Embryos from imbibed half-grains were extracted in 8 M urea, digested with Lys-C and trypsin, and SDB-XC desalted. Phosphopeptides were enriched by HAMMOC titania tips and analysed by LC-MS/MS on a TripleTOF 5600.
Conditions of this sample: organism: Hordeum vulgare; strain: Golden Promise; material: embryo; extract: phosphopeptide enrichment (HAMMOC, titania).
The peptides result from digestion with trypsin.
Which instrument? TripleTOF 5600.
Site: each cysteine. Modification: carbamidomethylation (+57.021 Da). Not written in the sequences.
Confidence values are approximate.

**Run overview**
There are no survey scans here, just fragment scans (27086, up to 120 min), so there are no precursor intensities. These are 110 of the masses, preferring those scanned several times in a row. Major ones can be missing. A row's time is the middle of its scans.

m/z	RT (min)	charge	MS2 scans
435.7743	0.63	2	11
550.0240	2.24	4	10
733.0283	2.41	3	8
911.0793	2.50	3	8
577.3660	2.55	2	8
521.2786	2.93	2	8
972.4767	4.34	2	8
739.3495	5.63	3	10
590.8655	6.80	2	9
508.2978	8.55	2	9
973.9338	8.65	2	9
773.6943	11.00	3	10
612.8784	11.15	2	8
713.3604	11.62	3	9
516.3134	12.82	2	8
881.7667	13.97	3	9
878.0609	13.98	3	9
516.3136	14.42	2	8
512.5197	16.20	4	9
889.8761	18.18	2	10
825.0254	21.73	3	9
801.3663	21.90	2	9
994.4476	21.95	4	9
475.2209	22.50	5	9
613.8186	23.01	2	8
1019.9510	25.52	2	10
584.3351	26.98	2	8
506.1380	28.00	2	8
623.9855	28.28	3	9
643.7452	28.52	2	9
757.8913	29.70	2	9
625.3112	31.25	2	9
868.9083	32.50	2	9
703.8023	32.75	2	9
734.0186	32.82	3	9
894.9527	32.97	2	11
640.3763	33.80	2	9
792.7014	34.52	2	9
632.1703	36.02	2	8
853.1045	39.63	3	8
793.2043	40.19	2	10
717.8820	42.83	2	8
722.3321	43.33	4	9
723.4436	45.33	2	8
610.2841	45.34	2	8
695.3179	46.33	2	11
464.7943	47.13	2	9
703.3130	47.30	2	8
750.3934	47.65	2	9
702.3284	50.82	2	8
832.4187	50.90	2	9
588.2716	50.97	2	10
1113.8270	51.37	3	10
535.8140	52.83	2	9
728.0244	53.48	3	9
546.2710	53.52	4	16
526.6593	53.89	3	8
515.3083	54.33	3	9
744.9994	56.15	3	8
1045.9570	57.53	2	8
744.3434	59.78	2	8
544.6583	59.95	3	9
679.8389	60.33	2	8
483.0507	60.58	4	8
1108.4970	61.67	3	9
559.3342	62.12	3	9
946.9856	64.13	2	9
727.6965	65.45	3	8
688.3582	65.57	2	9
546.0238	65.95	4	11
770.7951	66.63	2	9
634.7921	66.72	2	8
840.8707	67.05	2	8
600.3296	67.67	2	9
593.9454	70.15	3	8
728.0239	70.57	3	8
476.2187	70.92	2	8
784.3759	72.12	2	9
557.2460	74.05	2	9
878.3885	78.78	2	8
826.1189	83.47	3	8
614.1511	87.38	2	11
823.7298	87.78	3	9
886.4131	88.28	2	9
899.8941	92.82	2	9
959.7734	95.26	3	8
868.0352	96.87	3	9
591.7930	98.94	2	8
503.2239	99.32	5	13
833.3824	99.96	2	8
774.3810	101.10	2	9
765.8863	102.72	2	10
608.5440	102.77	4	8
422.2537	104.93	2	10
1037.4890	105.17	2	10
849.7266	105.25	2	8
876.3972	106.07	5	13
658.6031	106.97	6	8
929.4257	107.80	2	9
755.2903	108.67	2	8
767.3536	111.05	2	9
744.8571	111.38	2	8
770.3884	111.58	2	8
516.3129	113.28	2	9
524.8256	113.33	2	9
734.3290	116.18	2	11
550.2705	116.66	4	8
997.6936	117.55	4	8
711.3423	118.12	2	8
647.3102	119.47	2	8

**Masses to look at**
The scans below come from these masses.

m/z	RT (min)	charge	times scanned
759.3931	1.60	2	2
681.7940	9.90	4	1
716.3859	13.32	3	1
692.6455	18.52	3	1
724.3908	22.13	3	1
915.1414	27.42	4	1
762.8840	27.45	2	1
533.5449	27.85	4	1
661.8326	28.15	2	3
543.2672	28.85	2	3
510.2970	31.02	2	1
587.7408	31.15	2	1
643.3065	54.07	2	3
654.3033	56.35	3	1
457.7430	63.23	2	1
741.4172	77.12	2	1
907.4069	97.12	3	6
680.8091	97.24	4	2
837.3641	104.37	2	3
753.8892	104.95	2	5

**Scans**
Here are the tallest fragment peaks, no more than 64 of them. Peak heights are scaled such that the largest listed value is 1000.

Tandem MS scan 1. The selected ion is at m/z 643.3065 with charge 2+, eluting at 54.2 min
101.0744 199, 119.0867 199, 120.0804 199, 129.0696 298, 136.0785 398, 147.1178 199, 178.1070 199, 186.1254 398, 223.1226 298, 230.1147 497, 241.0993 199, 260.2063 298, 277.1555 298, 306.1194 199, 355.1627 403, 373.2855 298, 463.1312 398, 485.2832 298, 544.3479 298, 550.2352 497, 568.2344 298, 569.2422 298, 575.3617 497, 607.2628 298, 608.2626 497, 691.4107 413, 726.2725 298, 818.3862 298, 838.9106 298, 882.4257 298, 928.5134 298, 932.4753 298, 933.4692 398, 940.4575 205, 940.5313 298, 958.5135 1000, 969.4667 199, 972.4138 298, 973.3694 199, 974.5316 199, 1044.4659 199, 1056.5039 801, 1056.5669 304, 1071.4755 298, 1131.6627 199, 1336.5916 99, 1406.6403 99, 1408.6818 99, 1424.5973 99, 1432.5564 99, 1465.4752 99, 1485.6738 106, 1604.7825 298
Peak assignments: [(373.2855, "y3"), (882.4257, "y7"), (969.4667, "y8"), (1056.5039, "y9"), (230.1147, "b2"), (958.5135, "y9-H3PO4")]
Sequence: TQSSNLS(ph)DILK, medium, 75%; or TQSS(ph)NLSDILK, very low, 15%
The site of the modification is ambiguous.

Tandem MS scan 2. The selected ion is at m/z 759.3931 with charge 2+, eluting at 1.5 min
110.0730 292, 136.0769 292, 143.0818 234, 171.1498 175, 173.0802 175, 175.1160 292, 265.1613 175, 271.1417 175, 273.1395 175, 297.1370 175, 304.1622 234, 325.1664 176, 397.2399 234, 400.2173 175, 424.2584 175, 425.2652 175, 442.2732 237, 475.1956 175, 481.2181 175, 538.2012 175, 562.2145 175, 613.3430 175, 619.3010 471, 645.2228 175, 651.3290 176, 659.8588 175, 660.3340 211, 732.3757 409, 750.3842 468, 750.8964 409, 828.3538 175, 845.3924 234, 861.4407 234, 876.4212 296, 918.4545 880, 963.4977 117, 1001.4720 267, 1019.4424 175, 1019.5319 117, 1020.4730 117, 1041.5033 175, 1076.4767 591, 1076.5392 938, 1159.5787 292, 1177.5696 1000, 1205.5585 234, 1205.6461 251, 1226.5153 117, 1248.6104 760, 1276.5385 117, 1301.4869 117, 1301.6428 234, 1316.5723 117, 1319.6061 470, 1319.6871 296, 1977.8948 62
Peak assignments: [(175.1160, "y1"), (304.1622, "y2"), (619.3010, "y5"), (732.3757, "y6"), (861.4407, "y7"), (918.4545, "y8"), (1076.5392, "y10"), (1177.5696, "y11"), (1248.6104, "y12"), (660.3340, "y13^2+"), (442.2732, "b5"), (1001.4720, "y9-H2O"), (1159.5787, "y11-H2O"), (1301.6428, "y13-H2O"), (651.3290, "y13-H2O^2+"), (424.2584, "b5-H2O"), (171.1498, "a2"), (750.3842, "precursor-H2O^2+"), (143.0818, "int. AA")]
Sequence: VVAATGTGELSVEER, high, 99%

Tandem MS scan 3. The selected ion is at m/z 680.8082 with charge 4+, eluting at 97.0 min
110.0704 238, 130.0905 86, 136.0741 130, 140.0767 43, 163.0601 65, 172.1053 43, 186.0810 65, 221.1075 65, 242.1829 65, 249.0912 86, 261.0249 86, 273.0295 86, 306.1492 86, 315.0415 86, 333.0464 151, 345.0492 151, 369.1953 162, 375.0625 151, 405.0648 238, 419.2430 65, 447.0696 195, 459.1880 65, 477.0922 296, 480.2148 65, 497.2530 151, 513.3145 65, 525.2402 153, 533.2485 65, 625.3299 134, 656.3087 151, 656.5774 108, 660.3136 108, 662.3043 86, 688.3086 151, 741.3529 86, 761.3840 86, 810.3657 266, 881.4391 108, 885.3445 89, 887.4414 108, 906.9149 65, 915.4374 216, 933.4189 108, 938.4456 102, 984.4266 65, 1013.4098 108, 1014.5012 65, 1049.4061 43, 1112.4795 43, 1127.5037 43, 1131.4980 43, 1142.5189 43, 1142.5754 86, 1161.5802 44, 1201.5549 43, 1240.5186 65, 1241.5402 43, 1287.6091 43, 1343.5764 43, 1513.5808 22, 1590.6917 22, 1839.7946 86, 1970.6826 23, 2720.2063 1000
Peak assignments: [(369.1953, "y3"), (497.2530, "y4"), (881.4391, "y8"), (938.4456, "y9"), (885.3445, "b7"), (1013.4098, "b8"), (1112.4795, "b9"), (1240.5186, "b10"), (810.3657, "b14^2+"), (1839.7946, "b16"), (984.4266, "b18^2+"), (525.2402, "b5-H3PO4"), (688.3086, "b6-H3PO4"), (915.4374, "b8-H3PO4"), (1014.5012, "b9-H3PO4"), (1142.5754, "b10-H3PO4"), (906.9149, "b17-H3PO4^2+"), (1127.5037, "b21-H3PO4^2+"), (656.3087, "precursor-H3PO4^4+"), (2720.2063, "precursor"), (110.0704, "imm H"), (136.0741, "imm Y")]
Sequence: (ac)-AERGS(ph)YVQVQHGGQYGAGQQQHGR, high, 99%

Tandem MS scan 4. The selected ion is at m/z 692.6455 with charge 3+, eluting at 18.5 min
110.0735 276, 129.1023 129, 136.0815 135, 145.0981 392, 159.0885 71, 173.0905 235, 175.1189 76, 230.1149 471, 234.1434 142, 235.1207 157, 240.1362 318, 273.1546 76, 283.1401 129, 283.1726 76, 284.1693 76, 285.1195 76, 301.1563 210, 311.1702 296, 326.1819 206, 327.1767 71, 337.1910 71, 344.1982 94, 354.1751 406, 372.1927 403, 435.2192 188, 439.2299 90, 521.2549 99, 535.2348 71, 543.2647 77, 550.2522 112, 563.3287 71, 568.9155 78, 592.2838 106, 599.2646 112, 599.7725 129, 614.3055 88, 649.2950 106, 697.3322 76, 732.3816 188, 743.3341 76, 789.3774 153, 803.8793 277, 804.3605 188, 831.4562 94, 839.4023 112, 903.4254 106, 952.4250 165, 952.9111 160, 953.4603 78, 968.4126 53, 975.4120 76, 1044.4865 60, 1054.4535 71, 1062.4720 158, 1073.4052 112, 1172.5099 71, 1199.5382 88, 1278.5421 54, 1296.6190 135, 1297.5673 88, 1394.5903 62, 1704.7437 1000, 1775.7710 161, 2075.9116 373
Peak assignments: [(234.1434, "y2"), (435.2192, "y4"), (550.2522, "y5"), (1394.5903, "y12"), (804.3605, "y15^2+"), (1704.7437, "y16"), (1775.7710, "y17"), (952.4250, "y19^2+"), (173.0905, "b2"), (230.1149, "b3"), (301.1563, "b4"), (372.1927, "b5"), (129.1023, "y1-H2O"), (789.3774, "y8-H3PO4"), (1062.4720, "y10-H3PO4"), (1199.5382, "y11-H3PO4"), (1296.6190, "y12-H3PO4"), (803.8793, "y16-H3PO4^2+"), (839.4023, "y17-H3PO4^2+"), (903.4254, "y19-H3PO4^2+"), (283.1401, "b4-H2O"), (354.1751, "b5-H2O"), (145.0981, "a2"), (273.1546, "a4"), (235.1207, "int. PH"), (240.1362, "int. AAP"), (311.1702, "int. AAPA"), (110.0735, "imm H")]
Sequence: TAGAAPAAAPHSWGS(ph)LDSNSK, medium, 80%; or TAGAAPAAAPHS(ph)WGSLDSNSK, very low, 15%
The site of the modification is ambiguous.

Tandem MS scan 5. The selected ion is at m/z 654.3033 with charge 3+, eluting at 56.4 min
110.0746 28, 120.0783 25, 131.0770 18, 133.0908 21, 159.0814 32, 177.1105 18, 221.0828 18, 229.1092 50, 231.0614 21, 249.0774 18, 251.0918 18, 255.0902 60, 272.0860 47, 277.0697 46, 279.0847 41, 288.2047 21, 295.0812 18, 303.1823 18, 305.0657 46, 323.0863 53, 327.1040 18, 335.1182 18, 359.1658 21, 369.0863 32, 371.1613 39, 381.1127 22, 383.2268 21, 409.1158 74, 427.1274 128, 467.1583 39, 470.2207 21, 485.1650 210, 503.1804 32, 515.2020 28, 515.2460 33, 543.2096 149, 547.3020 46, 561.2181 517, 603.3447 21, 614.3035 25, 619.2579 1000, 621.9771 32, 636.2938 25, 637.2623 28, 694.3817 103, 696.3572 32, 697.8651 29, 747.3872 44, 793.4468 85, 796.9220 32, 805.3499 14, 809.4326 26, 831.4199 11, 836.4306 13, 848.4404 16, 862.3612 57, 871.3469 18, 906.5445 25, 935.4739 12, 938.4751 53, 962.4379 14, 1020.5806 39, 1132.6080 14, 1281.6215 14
Peak assignments: none made
Sequence: not identified

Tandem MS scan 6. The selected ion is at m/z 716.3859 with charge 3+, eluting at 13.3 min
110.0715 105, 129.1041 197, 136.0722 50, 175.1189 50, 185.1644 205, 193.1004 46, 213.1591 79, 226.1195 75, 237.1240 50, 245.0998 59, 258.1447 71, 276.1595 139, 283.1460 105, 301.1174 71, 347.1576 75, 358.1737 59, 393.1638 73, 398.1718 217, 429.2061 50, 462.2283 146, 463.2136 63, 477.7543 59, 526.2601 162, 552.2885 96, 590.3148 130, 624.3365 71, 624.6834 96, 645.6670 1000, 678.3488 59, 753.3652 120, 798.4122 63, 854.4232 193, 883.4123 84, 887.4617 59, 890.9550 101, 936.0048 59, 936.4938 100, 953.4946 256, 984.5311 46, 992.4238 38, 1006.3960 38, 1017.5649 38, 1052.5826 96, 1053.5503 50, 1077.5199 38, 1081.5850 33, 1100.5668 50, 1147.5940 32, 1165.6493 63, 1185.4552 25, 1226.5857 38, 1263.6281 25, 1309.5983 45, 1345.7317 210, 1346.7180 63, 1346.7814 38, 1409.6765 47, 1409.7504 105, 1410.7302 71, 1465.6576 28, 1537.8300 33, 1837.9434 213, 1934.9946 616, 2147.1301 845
Peak assignments: [(276.1595, "y2"), (462.2283, "y4"), (590.3148, "y5"), (753.3652, "y6"), (854.4232, "y7"), (953.4946, "y8"), (1052.5826, "y9"), (1165.6493, "y10"), (1409.7504, "y12"), (1537.8300, "y13"), (890.9550, "y16^2+"), (1837.9434, "y17"), (1934.9946, "y18"), (645.6670, "y18^3+"), (213.1591, "b2"), (936.4938, "b18^2+"), (129.1041, "y1-H2O"), (258.1447, "y2-H2O"), (1345.7317, "y12-CH4SO"), (185.1644, "a2"), (2147.1301, "precursor"), (226.1195, "int. PGA"), (526.2601, "int. PGAGDK")]
Sequence: VIPGAGDKPM(ox)IVVTYKGEEK, high, 99%

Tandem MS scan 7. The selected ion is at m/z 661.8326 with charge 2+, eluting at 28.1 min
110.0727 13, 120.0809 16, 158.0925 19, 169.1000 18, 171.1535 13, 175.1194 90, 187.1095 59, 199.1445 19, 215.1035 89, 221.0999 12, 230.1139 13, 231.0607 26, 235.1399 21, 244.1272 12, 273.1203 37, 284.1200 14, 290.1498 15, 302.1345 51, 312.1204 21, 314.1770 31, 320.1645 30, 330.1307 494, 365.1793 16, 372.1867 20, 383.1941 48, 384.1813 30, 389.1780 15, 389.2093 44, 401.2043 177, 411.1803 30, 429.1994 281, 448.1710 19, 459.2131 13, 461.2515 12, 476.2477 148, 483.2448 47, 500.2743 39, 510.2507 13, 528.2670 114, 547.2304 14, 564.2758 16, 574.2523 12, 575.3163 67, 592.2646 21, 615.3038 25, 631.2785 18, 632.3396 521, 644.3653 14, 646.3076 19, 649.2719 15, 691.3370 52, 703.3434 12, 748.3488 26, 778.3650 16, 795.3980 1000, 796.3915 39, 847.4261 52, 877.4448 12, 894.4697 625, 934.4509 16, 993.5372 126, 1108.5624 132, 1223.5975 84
Peak assignments: [(175.1194, "y1"), (290.1498, "y2"), (389.2093, "y3"), (476.2477, "y4"), (575.3163, "y5"), (632.3396, "y6"), (795.3980, "y7"), (894.4697, "y8"), (993.5372, "y9"), (1108.5624, "y10"), (1223.5975, "y11"), (215.1035, "b2"), (330.1307, "b3"), (429.1994, "b4"), (528.2670, "b5"), (691.3370, "b6"), (748.3488, "b7"), (847.4261, "b8"), (934.4509, "b9"), (158.0925, "y1-NH3"), (273.1203, "y2-NH3"), (372.1867, "y3-NH3"), (459.2131, "y4-NH3"), (615.3038, "y6-NH3"), (778.3650, "y7-NH3"), (877.4448, "y8-NH3"), (312.1204, "b3-H2O"), (510.2507, "b5-H2O"), (187.1095, "a2"), (302.1345, "a3"), (401.2043, "a4"), (500.2743, "a5"), (199.1445, "int. VV"), (231.0607, "int. DD")]
Sequence: VDDVVYGVSVDR, high, 99%

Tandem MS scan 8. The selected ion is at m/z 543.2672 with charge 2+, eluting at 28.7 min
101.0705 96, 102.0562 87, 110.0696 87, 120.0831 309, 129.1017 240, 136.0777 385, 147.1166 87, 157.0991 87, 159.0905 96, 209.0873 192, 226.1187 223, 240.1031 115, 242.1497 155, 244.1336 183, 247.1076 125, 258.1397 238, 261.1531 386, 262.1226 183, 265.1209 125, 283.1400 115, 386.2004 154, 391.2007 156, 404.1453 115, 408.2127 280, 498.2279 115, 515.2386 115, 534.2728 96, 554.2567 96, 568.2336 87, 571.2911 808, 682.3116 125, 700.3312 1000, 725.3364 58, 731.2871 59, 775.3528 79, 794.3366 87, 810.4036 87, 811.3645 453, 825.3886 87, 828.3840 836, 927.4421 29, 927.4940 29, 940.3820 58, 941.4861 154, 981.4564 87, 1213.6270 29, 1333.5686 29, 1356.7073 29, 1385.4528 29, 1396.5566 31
Peak assignments: [(261.1531, "y2"), (571.2911, "y4"), (700.3312, "y5"), (828.3840, "y6"), (941.4861, "y7"), (258.1397, "b3"), (386.2004, "b4"), (515.2386, "b5"), (825.3886, "b7"), (129.1017, "y1-H2O"), (244.1336, "y2-NH3"), (391.2007, "y3-NH3"), (554.2567, "y4-NH3"), (682.3116, "y5-H2O"), (811.3645, "y6-NH3"), (981.4564, "y8-NH3"), (498.2279, "b5-NH3"), (242.1497, "int. LQ"), (568.2336, "int. QEYF"), (101.0705, "imm Q"), (120.0831, "imm F"), (136.0777, "imm Y")]
Sequence: SGLQEYFNK, high, 99%

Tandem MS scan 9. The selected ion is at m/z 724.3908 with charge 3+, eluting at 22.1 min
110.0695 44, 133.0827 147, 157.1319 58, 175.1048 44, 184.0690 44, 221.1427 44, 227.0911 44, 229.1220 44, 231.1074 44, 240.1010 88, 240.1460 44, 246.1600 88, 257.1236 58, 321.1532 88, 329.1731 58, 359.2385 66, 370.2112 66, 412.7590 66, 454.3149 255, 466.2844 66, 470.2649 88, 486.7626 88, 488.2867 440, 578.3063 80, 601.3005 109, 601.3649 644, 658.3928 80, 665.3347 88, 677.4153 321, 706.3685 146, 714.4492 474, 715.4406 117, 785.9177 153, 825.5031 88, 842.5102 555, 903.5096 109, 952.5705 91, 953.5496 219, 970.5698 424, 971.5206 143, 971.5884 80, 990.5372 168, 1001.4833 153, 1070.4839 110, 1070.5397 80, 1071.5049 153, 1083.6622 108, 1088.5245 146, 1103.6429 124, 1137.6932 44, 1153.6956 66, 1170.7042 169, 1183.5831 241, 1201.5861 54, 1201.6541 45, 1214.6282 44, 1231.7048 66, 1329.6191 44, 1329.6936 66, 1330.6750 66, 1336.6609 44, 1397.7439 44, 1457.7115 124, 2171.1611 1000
Peak assignments: [(246.1600, "y2"), (359.2385, "y3"), (488.2867, "y4"), (601.3649, "y5"), (714.4492, "y6"), (842.5102, "y7"), (970.5698, "y8"), (1083.6622, "y9"), (1170.7042, "y10"), (454.3149, "b4"), (1001.4833, "b9"), (1088.5245, "b10"), (1201.5861, "b11"), (601.3005, "b11^2+"), (665.3347, "b12^2+"), (1457.7115, "b13"), (785.9177, "b14^2+"), (470.2649, "y4-H2O"), (412.7590, "y7-H2O^2+"), (952.5705, "y8-H2O"), (953.5496, "y8-NH3"), (677.4153, "b7-H3PO4"), (903.5096, "b9-H3PO4"), (990.5372, "b10-H3PO4"), (1070.4839, "b10-H2O"), (1071.5049, "b10-NH3"), (1183.5831, "b11-H2O"), (157.1319, "a2"), (2171.1611, "precursor"), (257.1236, "int. QQ"), (370.2112, "int. LQQ")]
Sequence: LAIRPGS(ph)PESLQQLIEIAR, high, 99%

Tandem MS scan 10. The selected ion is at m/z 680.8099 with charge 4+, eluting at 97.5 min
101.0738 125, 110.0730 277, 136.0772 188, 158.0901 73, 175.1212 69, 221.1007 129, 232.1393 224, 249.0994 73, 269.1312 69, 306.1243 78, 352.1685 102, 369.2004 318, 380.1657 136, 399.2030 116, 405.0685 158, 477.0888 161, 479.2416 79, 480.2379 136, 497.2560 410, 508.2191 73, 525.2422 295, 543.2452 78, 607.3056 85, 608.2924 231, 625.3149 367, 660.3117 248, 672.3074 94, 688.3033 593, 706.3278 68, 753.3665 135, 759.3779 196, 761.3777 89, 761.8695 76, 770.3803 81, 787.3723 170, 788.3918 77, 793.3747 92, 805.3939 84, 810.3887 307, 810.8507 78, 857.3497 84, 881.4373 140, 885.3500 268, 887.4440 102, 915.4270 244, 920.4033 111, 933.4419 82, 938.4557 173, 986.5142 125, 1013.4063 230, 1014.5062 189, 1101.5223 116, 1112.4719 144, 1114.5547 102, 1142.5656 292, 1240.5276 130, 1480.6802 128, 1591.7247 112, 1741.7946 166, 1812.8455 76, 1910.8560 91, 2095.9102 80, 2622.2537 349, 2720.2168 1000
The same precursor as scan 3. Recurring here: that scan's b7, b8, b9, b10, y3, y4, y8 and y9.
Peak assignments: [(175.1212, "y1"), (232.1393, "y2"), (369.2004, "y3"), (497.2560, "y4"), (625.3149, "y5"), (753.3665, "y6"), (810.3887, "y7"), (881.4373, "y8"), (938.4557, "y9"), (1101.5223, "y10"), (672.3074, "y13^2+"), (1480.6802, "y14"), (399.2030, "b3"), (885.3500, "b7"), (1013.4063, "b8"), (1112.4719, "b9"), (1240.5276, "b10"), (920.4033, "b16^2+"), (1910.8560, "b17"), (2095.9102, "b19"), (158.0901, "y1-NH3"), (352.1685, "y3-NH3"), (480.2379, "y4-NH3"), (608.2924, "y5-NH3"), (793.3747, "y7-NH3"), (1591.7247, "y15-NH3"), (525.2422, "b5-H3PO4"), (688.3033, "b6-H3PO4"), (787.3723, "b7-H3PO4"), (915.4270, "b8-H3PO4"), (1014.5062, "b9-H3PO4"), (1142.5656, "b10-H3PO4"), (761.3777, "b14-H3PO4^2+"), (1741.7946, "b16-H3PO4"), (1812.8455, "b17-H3PO4"), (857.3497, "a7"), (2720.2168, "precursor"), (380.1657, "int. QHGG"), (110.0730, "imm H"), (136.0772, "imm Y")]
Sequence: (ac)-AERGS(ph)YVQVQHGGQYGAGQQQHGR, high, 99%

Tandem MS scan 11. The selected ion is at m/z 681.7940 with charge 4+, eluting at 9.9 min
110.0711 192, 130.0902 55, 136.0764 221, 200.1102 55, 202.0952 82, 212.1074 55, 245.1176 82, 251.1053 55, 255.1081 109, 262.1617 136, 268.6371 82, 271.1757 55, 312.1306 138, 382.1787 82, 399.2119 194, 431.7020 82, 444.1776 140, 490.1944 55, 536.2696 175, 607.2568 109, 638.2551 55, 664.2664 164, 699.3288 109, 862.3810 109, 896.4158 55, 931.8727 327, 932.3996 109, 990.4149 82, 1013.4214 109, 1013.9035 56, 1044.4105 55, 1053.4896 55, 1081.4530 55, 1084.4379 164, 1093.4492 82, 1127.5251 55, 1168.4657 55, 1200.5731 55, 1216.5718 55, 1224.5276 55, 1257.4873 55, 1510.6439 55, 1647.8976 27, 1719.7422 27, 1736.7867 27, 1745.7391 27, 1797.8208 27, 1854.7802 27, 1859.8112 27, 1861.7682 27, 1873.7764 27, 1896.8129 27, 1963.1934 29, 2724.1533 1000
Peak assignments: [(399.2119, "y3"), (200.1102, "y3^2+"), (536.2696, "y4"), (268.6371, "y4^2+"), (699.3288, "y5"), (862.3810, "y6"), (431.7020, "y6^2+"), (444.1776, "b4"), (607.2568, "b5"), (931.8727, "b17^2+"), (1013.4214, "b18^2+"), (382.1787, "y3-NH3"), (255.1081, "b2-NH3"), (312.1306, "b3-NH3"), (1510.6439, "b14-NH3"), (2724.1533, "precursor"), (110.0711, "imm H"), (136.0764, "imm Y")]
Sequence: DRGDYYGGSLDRGDYGDYYHHSR, fairly high, 90%

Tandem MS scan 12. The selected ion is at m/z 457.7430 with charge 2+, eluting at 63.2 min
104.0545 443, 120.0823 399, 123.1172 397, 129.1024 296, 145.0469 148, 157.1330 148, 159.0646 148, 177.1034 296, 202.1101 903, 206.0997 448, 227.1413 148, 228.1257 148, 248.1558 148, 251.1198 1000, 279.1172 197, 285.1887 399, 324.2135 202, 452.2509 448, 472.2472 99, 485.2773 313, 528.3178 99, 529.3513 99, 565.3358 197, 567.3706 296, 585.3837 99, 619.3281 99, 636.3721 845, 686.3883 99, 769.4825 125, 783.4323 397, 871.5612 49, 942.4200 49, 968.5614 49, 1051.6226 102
Peak assignments: [(452.2509, "y4"), (565.3358, "y5"), (636.3721, "y6"), (783.4323, "y7"), (279.1172, "b2"), (129.1024, "y1-H2O"), (251.1198, "a2"), (104.0545, "imm M"), (120.0823, "imm F")]
Sequence: MFAIGFTK, high, 99%

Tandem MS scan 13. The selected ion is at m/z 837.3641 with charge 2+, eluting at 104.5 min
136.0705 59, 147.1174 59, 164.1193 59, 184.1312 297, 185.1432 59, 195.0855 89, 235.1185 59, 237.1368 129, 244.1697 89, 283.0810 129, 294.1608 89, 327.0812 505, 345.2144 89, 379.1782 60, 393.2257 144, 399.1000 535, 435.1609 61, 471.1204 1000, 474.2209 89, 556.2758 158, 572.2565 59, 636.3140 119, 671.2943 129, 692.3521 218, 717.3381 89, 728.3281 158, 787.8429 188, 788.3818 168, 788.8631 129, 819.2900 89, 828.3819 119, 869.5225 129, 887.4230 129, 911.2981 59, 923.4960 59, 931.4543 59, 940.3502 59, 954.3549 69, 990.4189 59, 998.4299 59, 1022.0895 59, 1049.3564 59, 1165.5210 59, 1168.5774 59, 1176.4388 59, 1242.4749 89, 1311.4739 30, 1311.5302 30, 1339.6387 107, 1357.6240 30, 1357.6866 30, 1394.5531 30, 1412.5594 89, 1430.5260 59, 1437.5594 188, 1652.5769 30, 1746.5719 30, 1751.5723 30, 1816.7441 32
Peak assignments: [(244.1697, "y2"), (345.2144, "y3"), (692.3521, "y6"), (787.8429, "y14^2+"), (237.1368, "b2"), (294.1608, "b3"), (393.2257, "b4"), (728.3281, "b7"), (1242.4749, "b11"), (1339.6387, "y13-H3PO4"), (1311.5302, "b12-H2O"), (1412.5594, "b13-H2O"), (788.3818, "precursor-H3PO4^2+")]
Sequence: VHGVYDGSS(ph)PYSTPK, medium, 65%; or VHGVYDGS(ph)SPYSTPK, very low, 25%; or VHGVY(ph)DGSSPYSTPK, very low, 5%
The site of the modification is ambiguous.

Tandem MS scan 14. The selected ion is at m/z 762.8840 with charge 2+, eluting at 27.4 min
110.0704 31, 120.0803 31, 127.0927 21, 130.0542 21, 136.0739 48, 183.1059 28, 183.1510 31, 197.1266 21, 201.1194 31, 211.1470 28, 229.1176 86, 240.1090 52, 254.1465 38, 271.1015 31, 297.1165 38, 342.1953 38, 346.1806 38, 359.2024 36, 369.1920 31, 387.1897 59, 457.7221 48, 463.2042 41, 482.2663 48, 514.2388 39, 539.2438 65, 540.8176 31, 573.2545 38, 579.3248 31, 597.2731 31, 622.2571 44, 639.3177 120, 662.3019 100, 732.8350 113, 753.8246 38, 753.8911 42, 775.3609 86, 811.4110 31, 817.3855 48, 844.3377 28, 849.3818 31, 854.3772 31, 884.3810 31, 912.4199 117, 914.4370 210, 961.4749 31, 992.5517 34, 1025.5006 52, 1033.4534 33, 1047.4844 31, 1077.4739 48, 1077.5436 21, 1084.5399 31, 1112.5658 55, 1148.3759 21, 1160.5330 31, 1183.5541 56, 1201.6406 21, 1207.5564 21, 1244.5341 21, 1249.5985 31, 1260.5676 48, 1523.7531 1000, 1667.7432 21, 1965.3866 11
Peak assignments: [(775.3609, "y7"), (912.4199, "y8"), (1025.5006, "y9"), (1183.5541, "y11"), (229.1176, "b2"), (1249.5985, "b12"), (387.1897, "y3-NH3"), (573.2545, "y5-NH3"), (482.2663, "b5-H2O"), (201.1194, "a2"), (753.8911, "precursor-H2O^2+"), (110.0704, "imm H")]
Sequence: DLLASLHGQGEQEK, fairly high, 90%

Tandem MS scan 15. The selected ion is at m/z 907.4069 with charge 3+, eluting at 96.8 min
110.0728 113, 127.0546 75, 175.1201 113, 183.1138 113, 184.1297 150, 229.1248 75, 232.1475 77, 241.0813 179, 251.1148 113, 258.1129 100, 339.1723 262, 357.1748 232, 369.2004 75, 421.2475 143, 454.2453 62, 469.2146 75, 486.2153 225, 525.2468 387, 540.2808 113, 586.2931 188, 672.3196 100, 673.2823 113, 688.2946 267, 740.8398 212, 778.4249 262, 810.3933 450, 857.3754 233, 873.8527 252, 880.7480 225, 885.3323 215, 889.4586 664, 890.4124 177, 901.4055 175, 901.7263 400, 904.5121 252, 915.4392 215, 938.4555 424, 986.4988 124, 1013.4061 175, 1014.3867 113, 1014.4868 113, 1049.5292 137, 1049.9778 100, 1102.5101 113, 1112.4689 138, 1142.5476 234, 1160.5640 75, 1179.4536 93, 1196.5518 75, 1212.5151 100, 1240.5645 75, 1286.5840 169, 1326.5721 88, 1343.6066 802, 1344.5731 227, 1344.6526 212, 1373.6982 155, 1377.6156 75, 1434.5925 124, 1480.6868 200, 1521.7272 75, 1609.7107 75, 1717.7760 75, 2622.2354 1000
Same neutral mass as scan 3, in a different charge state and at about the same time. The peaks in common include scan 3's b8, b9, y3 and y9.
Peak assignments: [(175.1201, "y1"), (369.2004, "y3"), (810.3933, "y7"), (938.4555, "y9"), (1286.5840, "y12"), (1343.6066, "y13"), (672.3196, "y13^2+"), (1480.6868, "y14"), (740.8398, "y14^2+"), (1013.4061, "b8"), (1112.4689, "b9"), (1377.6156, "b11"), (1434.5925, "b12"), (1326.5721, "y13-NH3"), (525.2468, "b5-H3PO4"), (688.2946, "b6-H3PO4"), (915.4392, "b8-H3PO4"), (1014.4868, "b9-H3PO4"), (1142.5476, "b10-H3PO4"), (1521.7272, "b14-H3PO4"), (901.4055, "precursor-H2O^3+"), (901.7263, "precursor-NH3^3+"), (110.0728, "imm H")]
Sequence: (ac)-AERGS(ph)YVQVQHGGQYGAGQQQHGR, high, 99%

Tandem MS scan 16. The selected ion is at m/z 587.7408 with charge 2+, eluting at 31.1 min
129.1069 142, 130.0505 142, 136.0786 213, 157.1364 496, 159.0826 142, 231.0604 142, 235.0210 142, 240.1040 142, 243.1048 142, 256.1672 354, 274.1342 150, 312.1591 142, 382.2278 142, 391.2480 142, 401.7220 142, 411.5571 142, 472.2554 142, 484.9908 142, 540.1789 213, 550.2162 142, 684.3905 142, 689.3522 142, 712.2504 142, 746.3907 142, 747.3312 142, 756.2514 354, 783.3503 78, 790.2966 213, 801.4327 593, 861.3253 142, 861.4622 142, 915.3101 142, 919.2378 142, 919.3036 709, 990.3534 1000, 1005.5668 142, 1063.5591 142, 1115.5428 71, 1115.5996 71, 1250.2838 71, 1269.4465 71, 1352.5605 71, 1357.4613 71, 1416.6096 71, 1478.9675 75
Peak assignments: none made
Sequence: no reliable match

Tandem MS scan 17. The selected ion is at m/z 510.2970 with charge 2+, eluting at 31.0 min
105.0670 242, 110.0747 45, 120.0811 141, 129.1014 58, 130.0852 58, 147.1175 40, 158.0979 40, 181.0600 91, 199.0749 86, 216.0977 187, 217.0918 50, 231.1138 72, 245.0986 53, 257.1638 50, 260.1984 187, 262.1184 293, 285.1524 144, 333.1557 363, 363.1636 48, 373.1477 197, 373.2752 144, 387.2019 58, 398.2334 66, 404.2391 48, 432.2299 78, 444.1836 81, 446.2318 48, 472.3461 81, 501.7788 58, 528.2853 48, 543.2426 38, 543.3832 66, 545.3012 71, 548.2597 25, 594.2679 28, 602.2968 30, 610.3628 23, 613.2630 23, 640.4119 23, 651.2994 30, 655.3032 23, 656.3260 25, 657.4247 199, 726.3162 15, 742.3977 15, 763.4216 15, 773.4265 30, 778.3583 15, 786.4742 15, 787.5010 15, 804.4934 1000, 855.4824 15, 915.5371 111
Peak assignments: [(260.1984, "y2"), (373.2752, "y3"), (472.3461, "y4"), (543.3832, "y5"), (657.4247, "y6"), (804.4934, "y7"), (216.0977, "b2"), (363.1636, "b3"), (129.1014, "y1-H2O"), (130.0852, "y1-NH3"), (501.7788, "precursor-NH3^2+"), (262.1184, "int. FN"), (285.1524, "int. NAV"), (333.1557, "int. FNA"), (120.0811, "imm F")]
Sequence: SQFNAVILK, high, 99%

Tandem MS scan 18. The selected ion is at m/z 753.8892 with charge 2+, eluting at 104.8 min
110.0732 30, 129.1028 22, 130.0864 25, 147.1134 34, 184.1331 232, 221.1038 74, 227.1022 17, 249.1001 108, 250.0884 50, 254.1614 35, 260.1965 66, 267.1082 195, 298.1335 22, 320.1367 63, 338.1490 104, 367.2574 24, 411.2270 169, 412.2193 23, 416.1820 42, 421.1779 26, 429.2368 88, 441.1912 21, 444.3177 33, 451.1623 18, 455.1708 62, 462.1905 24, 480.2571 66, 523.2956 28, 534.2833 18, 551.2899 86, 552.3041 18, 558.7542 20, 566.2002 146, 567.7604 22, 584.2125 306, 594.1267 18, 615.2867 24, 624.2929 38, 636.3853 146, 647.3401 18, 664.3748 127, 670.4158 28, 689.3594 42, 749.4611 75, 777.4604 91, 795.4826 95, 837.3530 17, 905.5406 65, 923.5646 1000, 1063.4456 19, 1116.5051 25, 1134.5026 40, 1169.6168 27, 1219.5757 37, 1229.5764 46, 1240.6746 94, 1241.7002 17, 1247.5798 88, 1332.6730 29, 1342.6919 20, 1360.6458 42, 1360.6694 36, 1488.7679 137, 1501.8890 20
Peak assignments: [(147.1134, "y1"), (260.1965, "y2"), (444.3177, "y4"), (670.4158, "y6"), (923.5646, "y8"), (1169.6168, "y10"), (1240.6746, "y11"), (689.3594, "y12^2+"), (267.1082, "b2"), (338.1490, "b3"), (584.2125, "b5"), (837.3530, "b7"), (1063.4456, "b9"), (1134.5026, "b10"), (567.7604, "b10^2+"), (1247.5798, "b11"), (624.2929, "b11^2+"), (1360.6694, "b12"), (129.1028, "y1-H2O"), (130.0864, "y1-NH3"), (905.5406, "y8-H2O"), (249.1001, "b2-H2O"), (320.1367, "b3-H2O"), (566.2002, "b5-H2O"), (1116.5051, "b10-H2O"), (558.7542, "b10-H2O^2+"), (1229.5764, "b11-H2O"), (615.2867, "b11-H2O^2+"), (1332.6730, "a12"), (227.1022, "int. PE"), (254.1614, "int. PR"), (455.1708, "int. HAMD"), (480.2571, "int. PRPE"), (551.2899, "int. PRPEA"), (664.3748, "int. PRPEAI"), (110.0732, "imm H")]
Sequence: EHAMDPRPEAIIK, high, 99%

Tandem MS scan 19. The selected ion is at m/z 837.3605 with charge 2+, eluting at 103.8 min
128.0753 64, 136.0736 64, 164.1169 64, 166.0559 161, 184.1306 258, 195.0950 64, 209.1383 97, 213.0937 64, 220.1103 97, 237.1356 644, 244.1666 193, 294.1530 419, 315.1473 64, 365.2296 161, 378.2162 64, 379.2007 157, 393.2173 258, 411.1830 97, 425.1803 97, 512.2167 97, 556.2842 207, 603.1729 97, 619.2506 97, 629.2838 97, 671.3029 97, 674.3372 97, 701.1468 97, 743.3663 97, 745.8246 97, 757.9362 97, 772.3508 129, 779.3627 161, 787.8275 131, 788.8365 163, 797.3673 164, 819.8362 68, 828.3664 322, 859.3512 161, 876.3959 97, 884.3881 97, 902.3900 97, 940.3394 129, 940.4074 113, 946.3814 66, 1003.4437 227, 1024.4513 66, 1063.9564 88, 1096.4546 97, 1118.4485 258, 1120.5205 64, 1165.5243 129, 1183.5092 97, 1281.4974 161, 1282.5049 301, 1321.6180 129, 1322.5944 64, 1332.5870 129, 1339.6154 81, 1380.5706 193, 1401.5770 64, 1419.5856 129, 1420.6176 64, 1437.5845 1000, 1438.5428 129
Peak assignments: [(244.1666, "y2"), (425.1803, "y3"), (512.2167, "y4"), (859.3512, "y7"), (946.3814, "y8"), (1118.4485, "y10"), (1281.4974, "y11"), (1380.5706, "y12"), (1437.5845, "y13"), (787.8275, "y14^2+"), (237.1356, "b2"), (294.1530, "b3"), (393.2173, "b4"), (556.2842, "b5"), (671.3029, "b6"), (902.3900, "b9"), (674.3372, "y6-H3PO4"), (1183.5092, "y11-H3PO4"), (1339.6154, "y13-H3PO4"), (1419.5856, "y13-H2O"), (797.3673, "b8-H2O"), (884.3881, "b9-H2O"), (1332.5870, "b13-H3PO4"), (209.1383, "a2"), (365.2296, "a4"), (828.3664, "precursor-H2O^2+"), (136.0736, "imm Y")]
Sequence: VHGVYDGSSPYST(ph)PK, medium, 80%; or VHGVYDGSSPY(ph)STPK, very low, 10%; or VHGVYDGSSPYS(ph)TPK, very low, 5%
The site of the modification is ambiguous.

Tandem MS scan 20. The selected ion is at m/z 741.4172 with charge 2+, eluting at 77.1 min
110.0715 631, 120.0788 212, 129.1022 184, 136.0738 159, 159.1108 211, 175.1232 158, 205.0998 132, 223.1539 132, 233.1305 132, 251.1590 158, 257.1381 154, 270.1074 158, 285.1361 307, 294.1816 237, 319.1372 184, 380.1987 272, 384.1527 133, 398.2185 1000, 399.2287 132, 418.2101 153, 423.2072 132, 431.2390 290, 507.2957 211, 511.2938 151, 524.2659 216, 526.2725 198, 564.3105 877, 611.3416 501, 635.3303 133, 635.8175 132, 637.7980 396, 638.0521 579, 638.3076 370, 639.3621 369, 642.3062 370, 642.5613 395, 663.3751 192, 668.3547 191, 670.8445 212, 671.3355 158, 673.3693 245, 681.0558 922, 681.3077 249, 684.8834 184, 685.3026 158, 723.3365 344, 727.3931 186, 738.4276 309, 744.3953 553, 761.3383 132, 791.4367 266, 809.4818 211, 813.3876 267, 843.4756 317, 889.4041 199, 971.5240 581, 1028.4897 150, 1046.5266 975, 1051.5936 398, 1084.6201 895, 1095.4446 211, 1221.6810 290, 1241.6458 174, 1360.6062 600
Peak assignments: [(294.1816, "y2"), (431.2390, "y3"), (673.3693, "y5"), (744.3953, "y6"), (843.4756, "y7"), (971.5240, "y8"), (1084.6201, "y9"), (1221.6810, "y10"), (611.3416, "y10^2+"), (684.8834, "y11^2+"), (398.2185, "b3"), (511.2938, "b4"), (639.3621, "b5"), (738.4276, "b6"), (809.4818, "b7"), (1051.5936, "b9"), (668.3547, "b11^2+"), (129.1022, "y1-H2O"), (110.0715, "imm H"), (120.0788, "imm F")]
Sequence: LFHLQVALEHFK, high, 99%

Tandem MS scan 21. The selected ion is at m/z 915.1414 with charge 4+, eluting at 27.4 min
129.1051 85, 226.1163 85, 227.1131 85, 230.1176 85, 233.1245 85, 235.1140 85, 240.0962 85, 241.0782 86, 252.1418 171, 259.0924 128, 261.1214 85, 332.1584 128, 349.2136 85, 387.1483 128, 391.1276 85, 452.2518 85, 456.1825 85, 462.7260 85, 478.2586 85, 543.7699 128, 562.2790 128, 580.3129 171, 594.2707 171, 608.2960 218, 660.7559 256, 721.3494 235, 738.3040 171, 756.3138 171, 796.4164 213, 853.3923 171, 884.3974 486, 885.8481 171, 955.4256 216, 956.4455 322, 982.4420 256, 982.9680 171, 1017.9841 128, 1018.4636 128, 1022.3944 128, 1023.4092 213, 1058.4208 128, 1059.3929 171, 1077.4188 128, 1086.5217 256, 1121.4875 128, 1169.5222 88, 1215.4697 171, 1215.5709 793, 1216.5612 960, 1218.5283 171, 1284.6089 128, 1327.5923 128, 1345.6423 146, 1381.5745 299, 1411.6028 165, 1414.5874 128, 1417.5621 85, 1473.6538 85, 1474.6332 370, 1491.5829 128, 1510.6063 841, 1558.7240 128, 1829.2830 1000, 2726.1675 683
Peak assignments: [(1086.5217, "y9"), (543.7699, "y9^2+"), (1284.6089, "y11"), (982.4420, "y17^2+"), (1017.9841, "y18^2+"), (1169.5222, "y21^2+"), (1058.4208, "b10"), (660.7559, "b12^2+"), (1218.5283, "y22-NH3^2+")]
Sequence: AKHDSDSDSDFDSSEATSAPRS(ph)PTPLEEEVDQK, very low, 35%; or AKHDSDSDSDFDSSEATS(ph)APRSPTPLEEEVDQK, very low, 10%; or AKHDSDSDSDFDSSEATSAPRSPT(ph)PLEEEVDQK, very low, 10%
The site of the modification is ambiguous.

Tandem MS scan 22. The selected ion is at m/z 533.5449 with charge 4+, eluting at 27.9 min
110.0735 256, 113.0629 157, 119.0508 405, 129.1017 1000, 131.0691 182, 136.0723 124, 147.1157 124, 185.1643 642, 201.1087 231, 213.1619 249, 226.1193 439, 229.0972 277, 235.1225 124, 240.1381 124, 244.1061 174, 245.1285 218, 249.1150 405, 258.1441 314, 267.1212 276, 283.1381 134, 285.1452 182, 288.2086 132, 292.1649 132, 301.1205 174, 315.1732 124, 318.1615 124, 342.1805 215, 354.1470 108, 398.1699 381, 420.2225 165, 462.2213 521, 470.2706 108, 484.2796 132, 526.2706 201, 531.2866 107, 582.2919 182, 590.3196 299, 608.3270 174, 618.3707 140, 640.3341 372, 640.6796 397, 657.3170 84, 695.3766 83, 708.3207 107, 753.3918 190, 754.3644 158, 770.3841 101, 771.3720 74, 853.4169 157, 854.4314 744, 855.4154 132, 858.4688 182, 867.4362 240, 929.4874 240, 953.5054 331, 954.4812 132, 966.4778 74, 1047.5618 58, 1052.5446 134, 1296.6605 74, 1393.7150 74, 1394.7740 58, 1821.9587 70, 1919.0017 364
Compared with scan 6, the neutral mass is about 15.99 Da lighter. Shared peaks include that scan's b2, y4, y5, y7 and y8. Shifted by that mass, divided by the ion's charge: scan 6's y17 to 1821.9587, y18 to 1919.0017, y18^3+ to 640.3341.
Peak assignments: [(147.1157, "y1"), (462.2213, "y4"), (590.3196, "y5"), (753.3918, "y6"), (854.4314, "y7"), (953.5054, "y8"), (1052.5446, "y9"), (1393.7150, "y12"), (1821.9587, "y17"), (1919.0017, "y18"), (640.3341, "y18^3+"), (213.1619, "b2"), (129.1017, "y1-H2O"), (258.1441, "y2-H2O"), (531.2866, "b11-H2O^2+"), (185.1643, "a2"), (226.1193, "int. PGA"), (398.1699, "int. PGAGD")]
Sequence: VIPGAGDKPMIVVTYKGEEK, fairly high, 90%

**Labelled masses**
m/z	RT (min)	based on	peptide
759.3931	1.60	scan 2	VVAATGTGELSVEER
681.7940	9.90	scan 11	DRGDYYGGSLDRGDYGDYYHHSR
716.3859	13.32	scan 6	VIPGAGDKPM(ox)IVVTYKGEEK
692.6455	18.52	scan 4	TAGAAPAAAPHSWGS(ph)LDSNSK (site uncertain)
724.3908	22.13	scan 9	LAIRPGS(ph)PESLQQLIEIAR
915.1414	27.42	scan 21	AKHDSDSDSDFDSSEATSAPRS(ph)PTPLEEEVDQK (only a guess)
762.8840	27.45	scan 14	DLLASLHGQGEQEK
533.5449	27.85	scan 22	VIPGAGDKPMIVVTYKGEEK
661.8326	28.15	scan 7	VDDVVYGVSVDR
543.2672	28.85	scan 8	SGLQEYFNK
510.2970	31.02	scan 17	SQFNAVILK
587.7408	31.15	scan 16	not assigned
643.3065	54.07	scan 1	TQSSNLS(ph)DILK (site uncertain)
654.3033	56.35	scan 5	not assigned
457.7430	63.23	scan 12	MFAIGFTK
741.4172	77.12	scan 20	LFHLQVALEHFK
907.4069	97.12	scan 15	(ac)-AERGS(ph)YVQVQHGGQYGAGQQQHGR
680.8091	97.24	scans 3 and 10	(ac)-AERGS(ph)YVQVQHGGQYGAGQQQHGR
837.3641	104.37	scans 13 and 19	VHGVYDGSSPYST(ph)PK (site uncertain)
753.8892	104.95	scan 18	EHAMDPRPEAIIK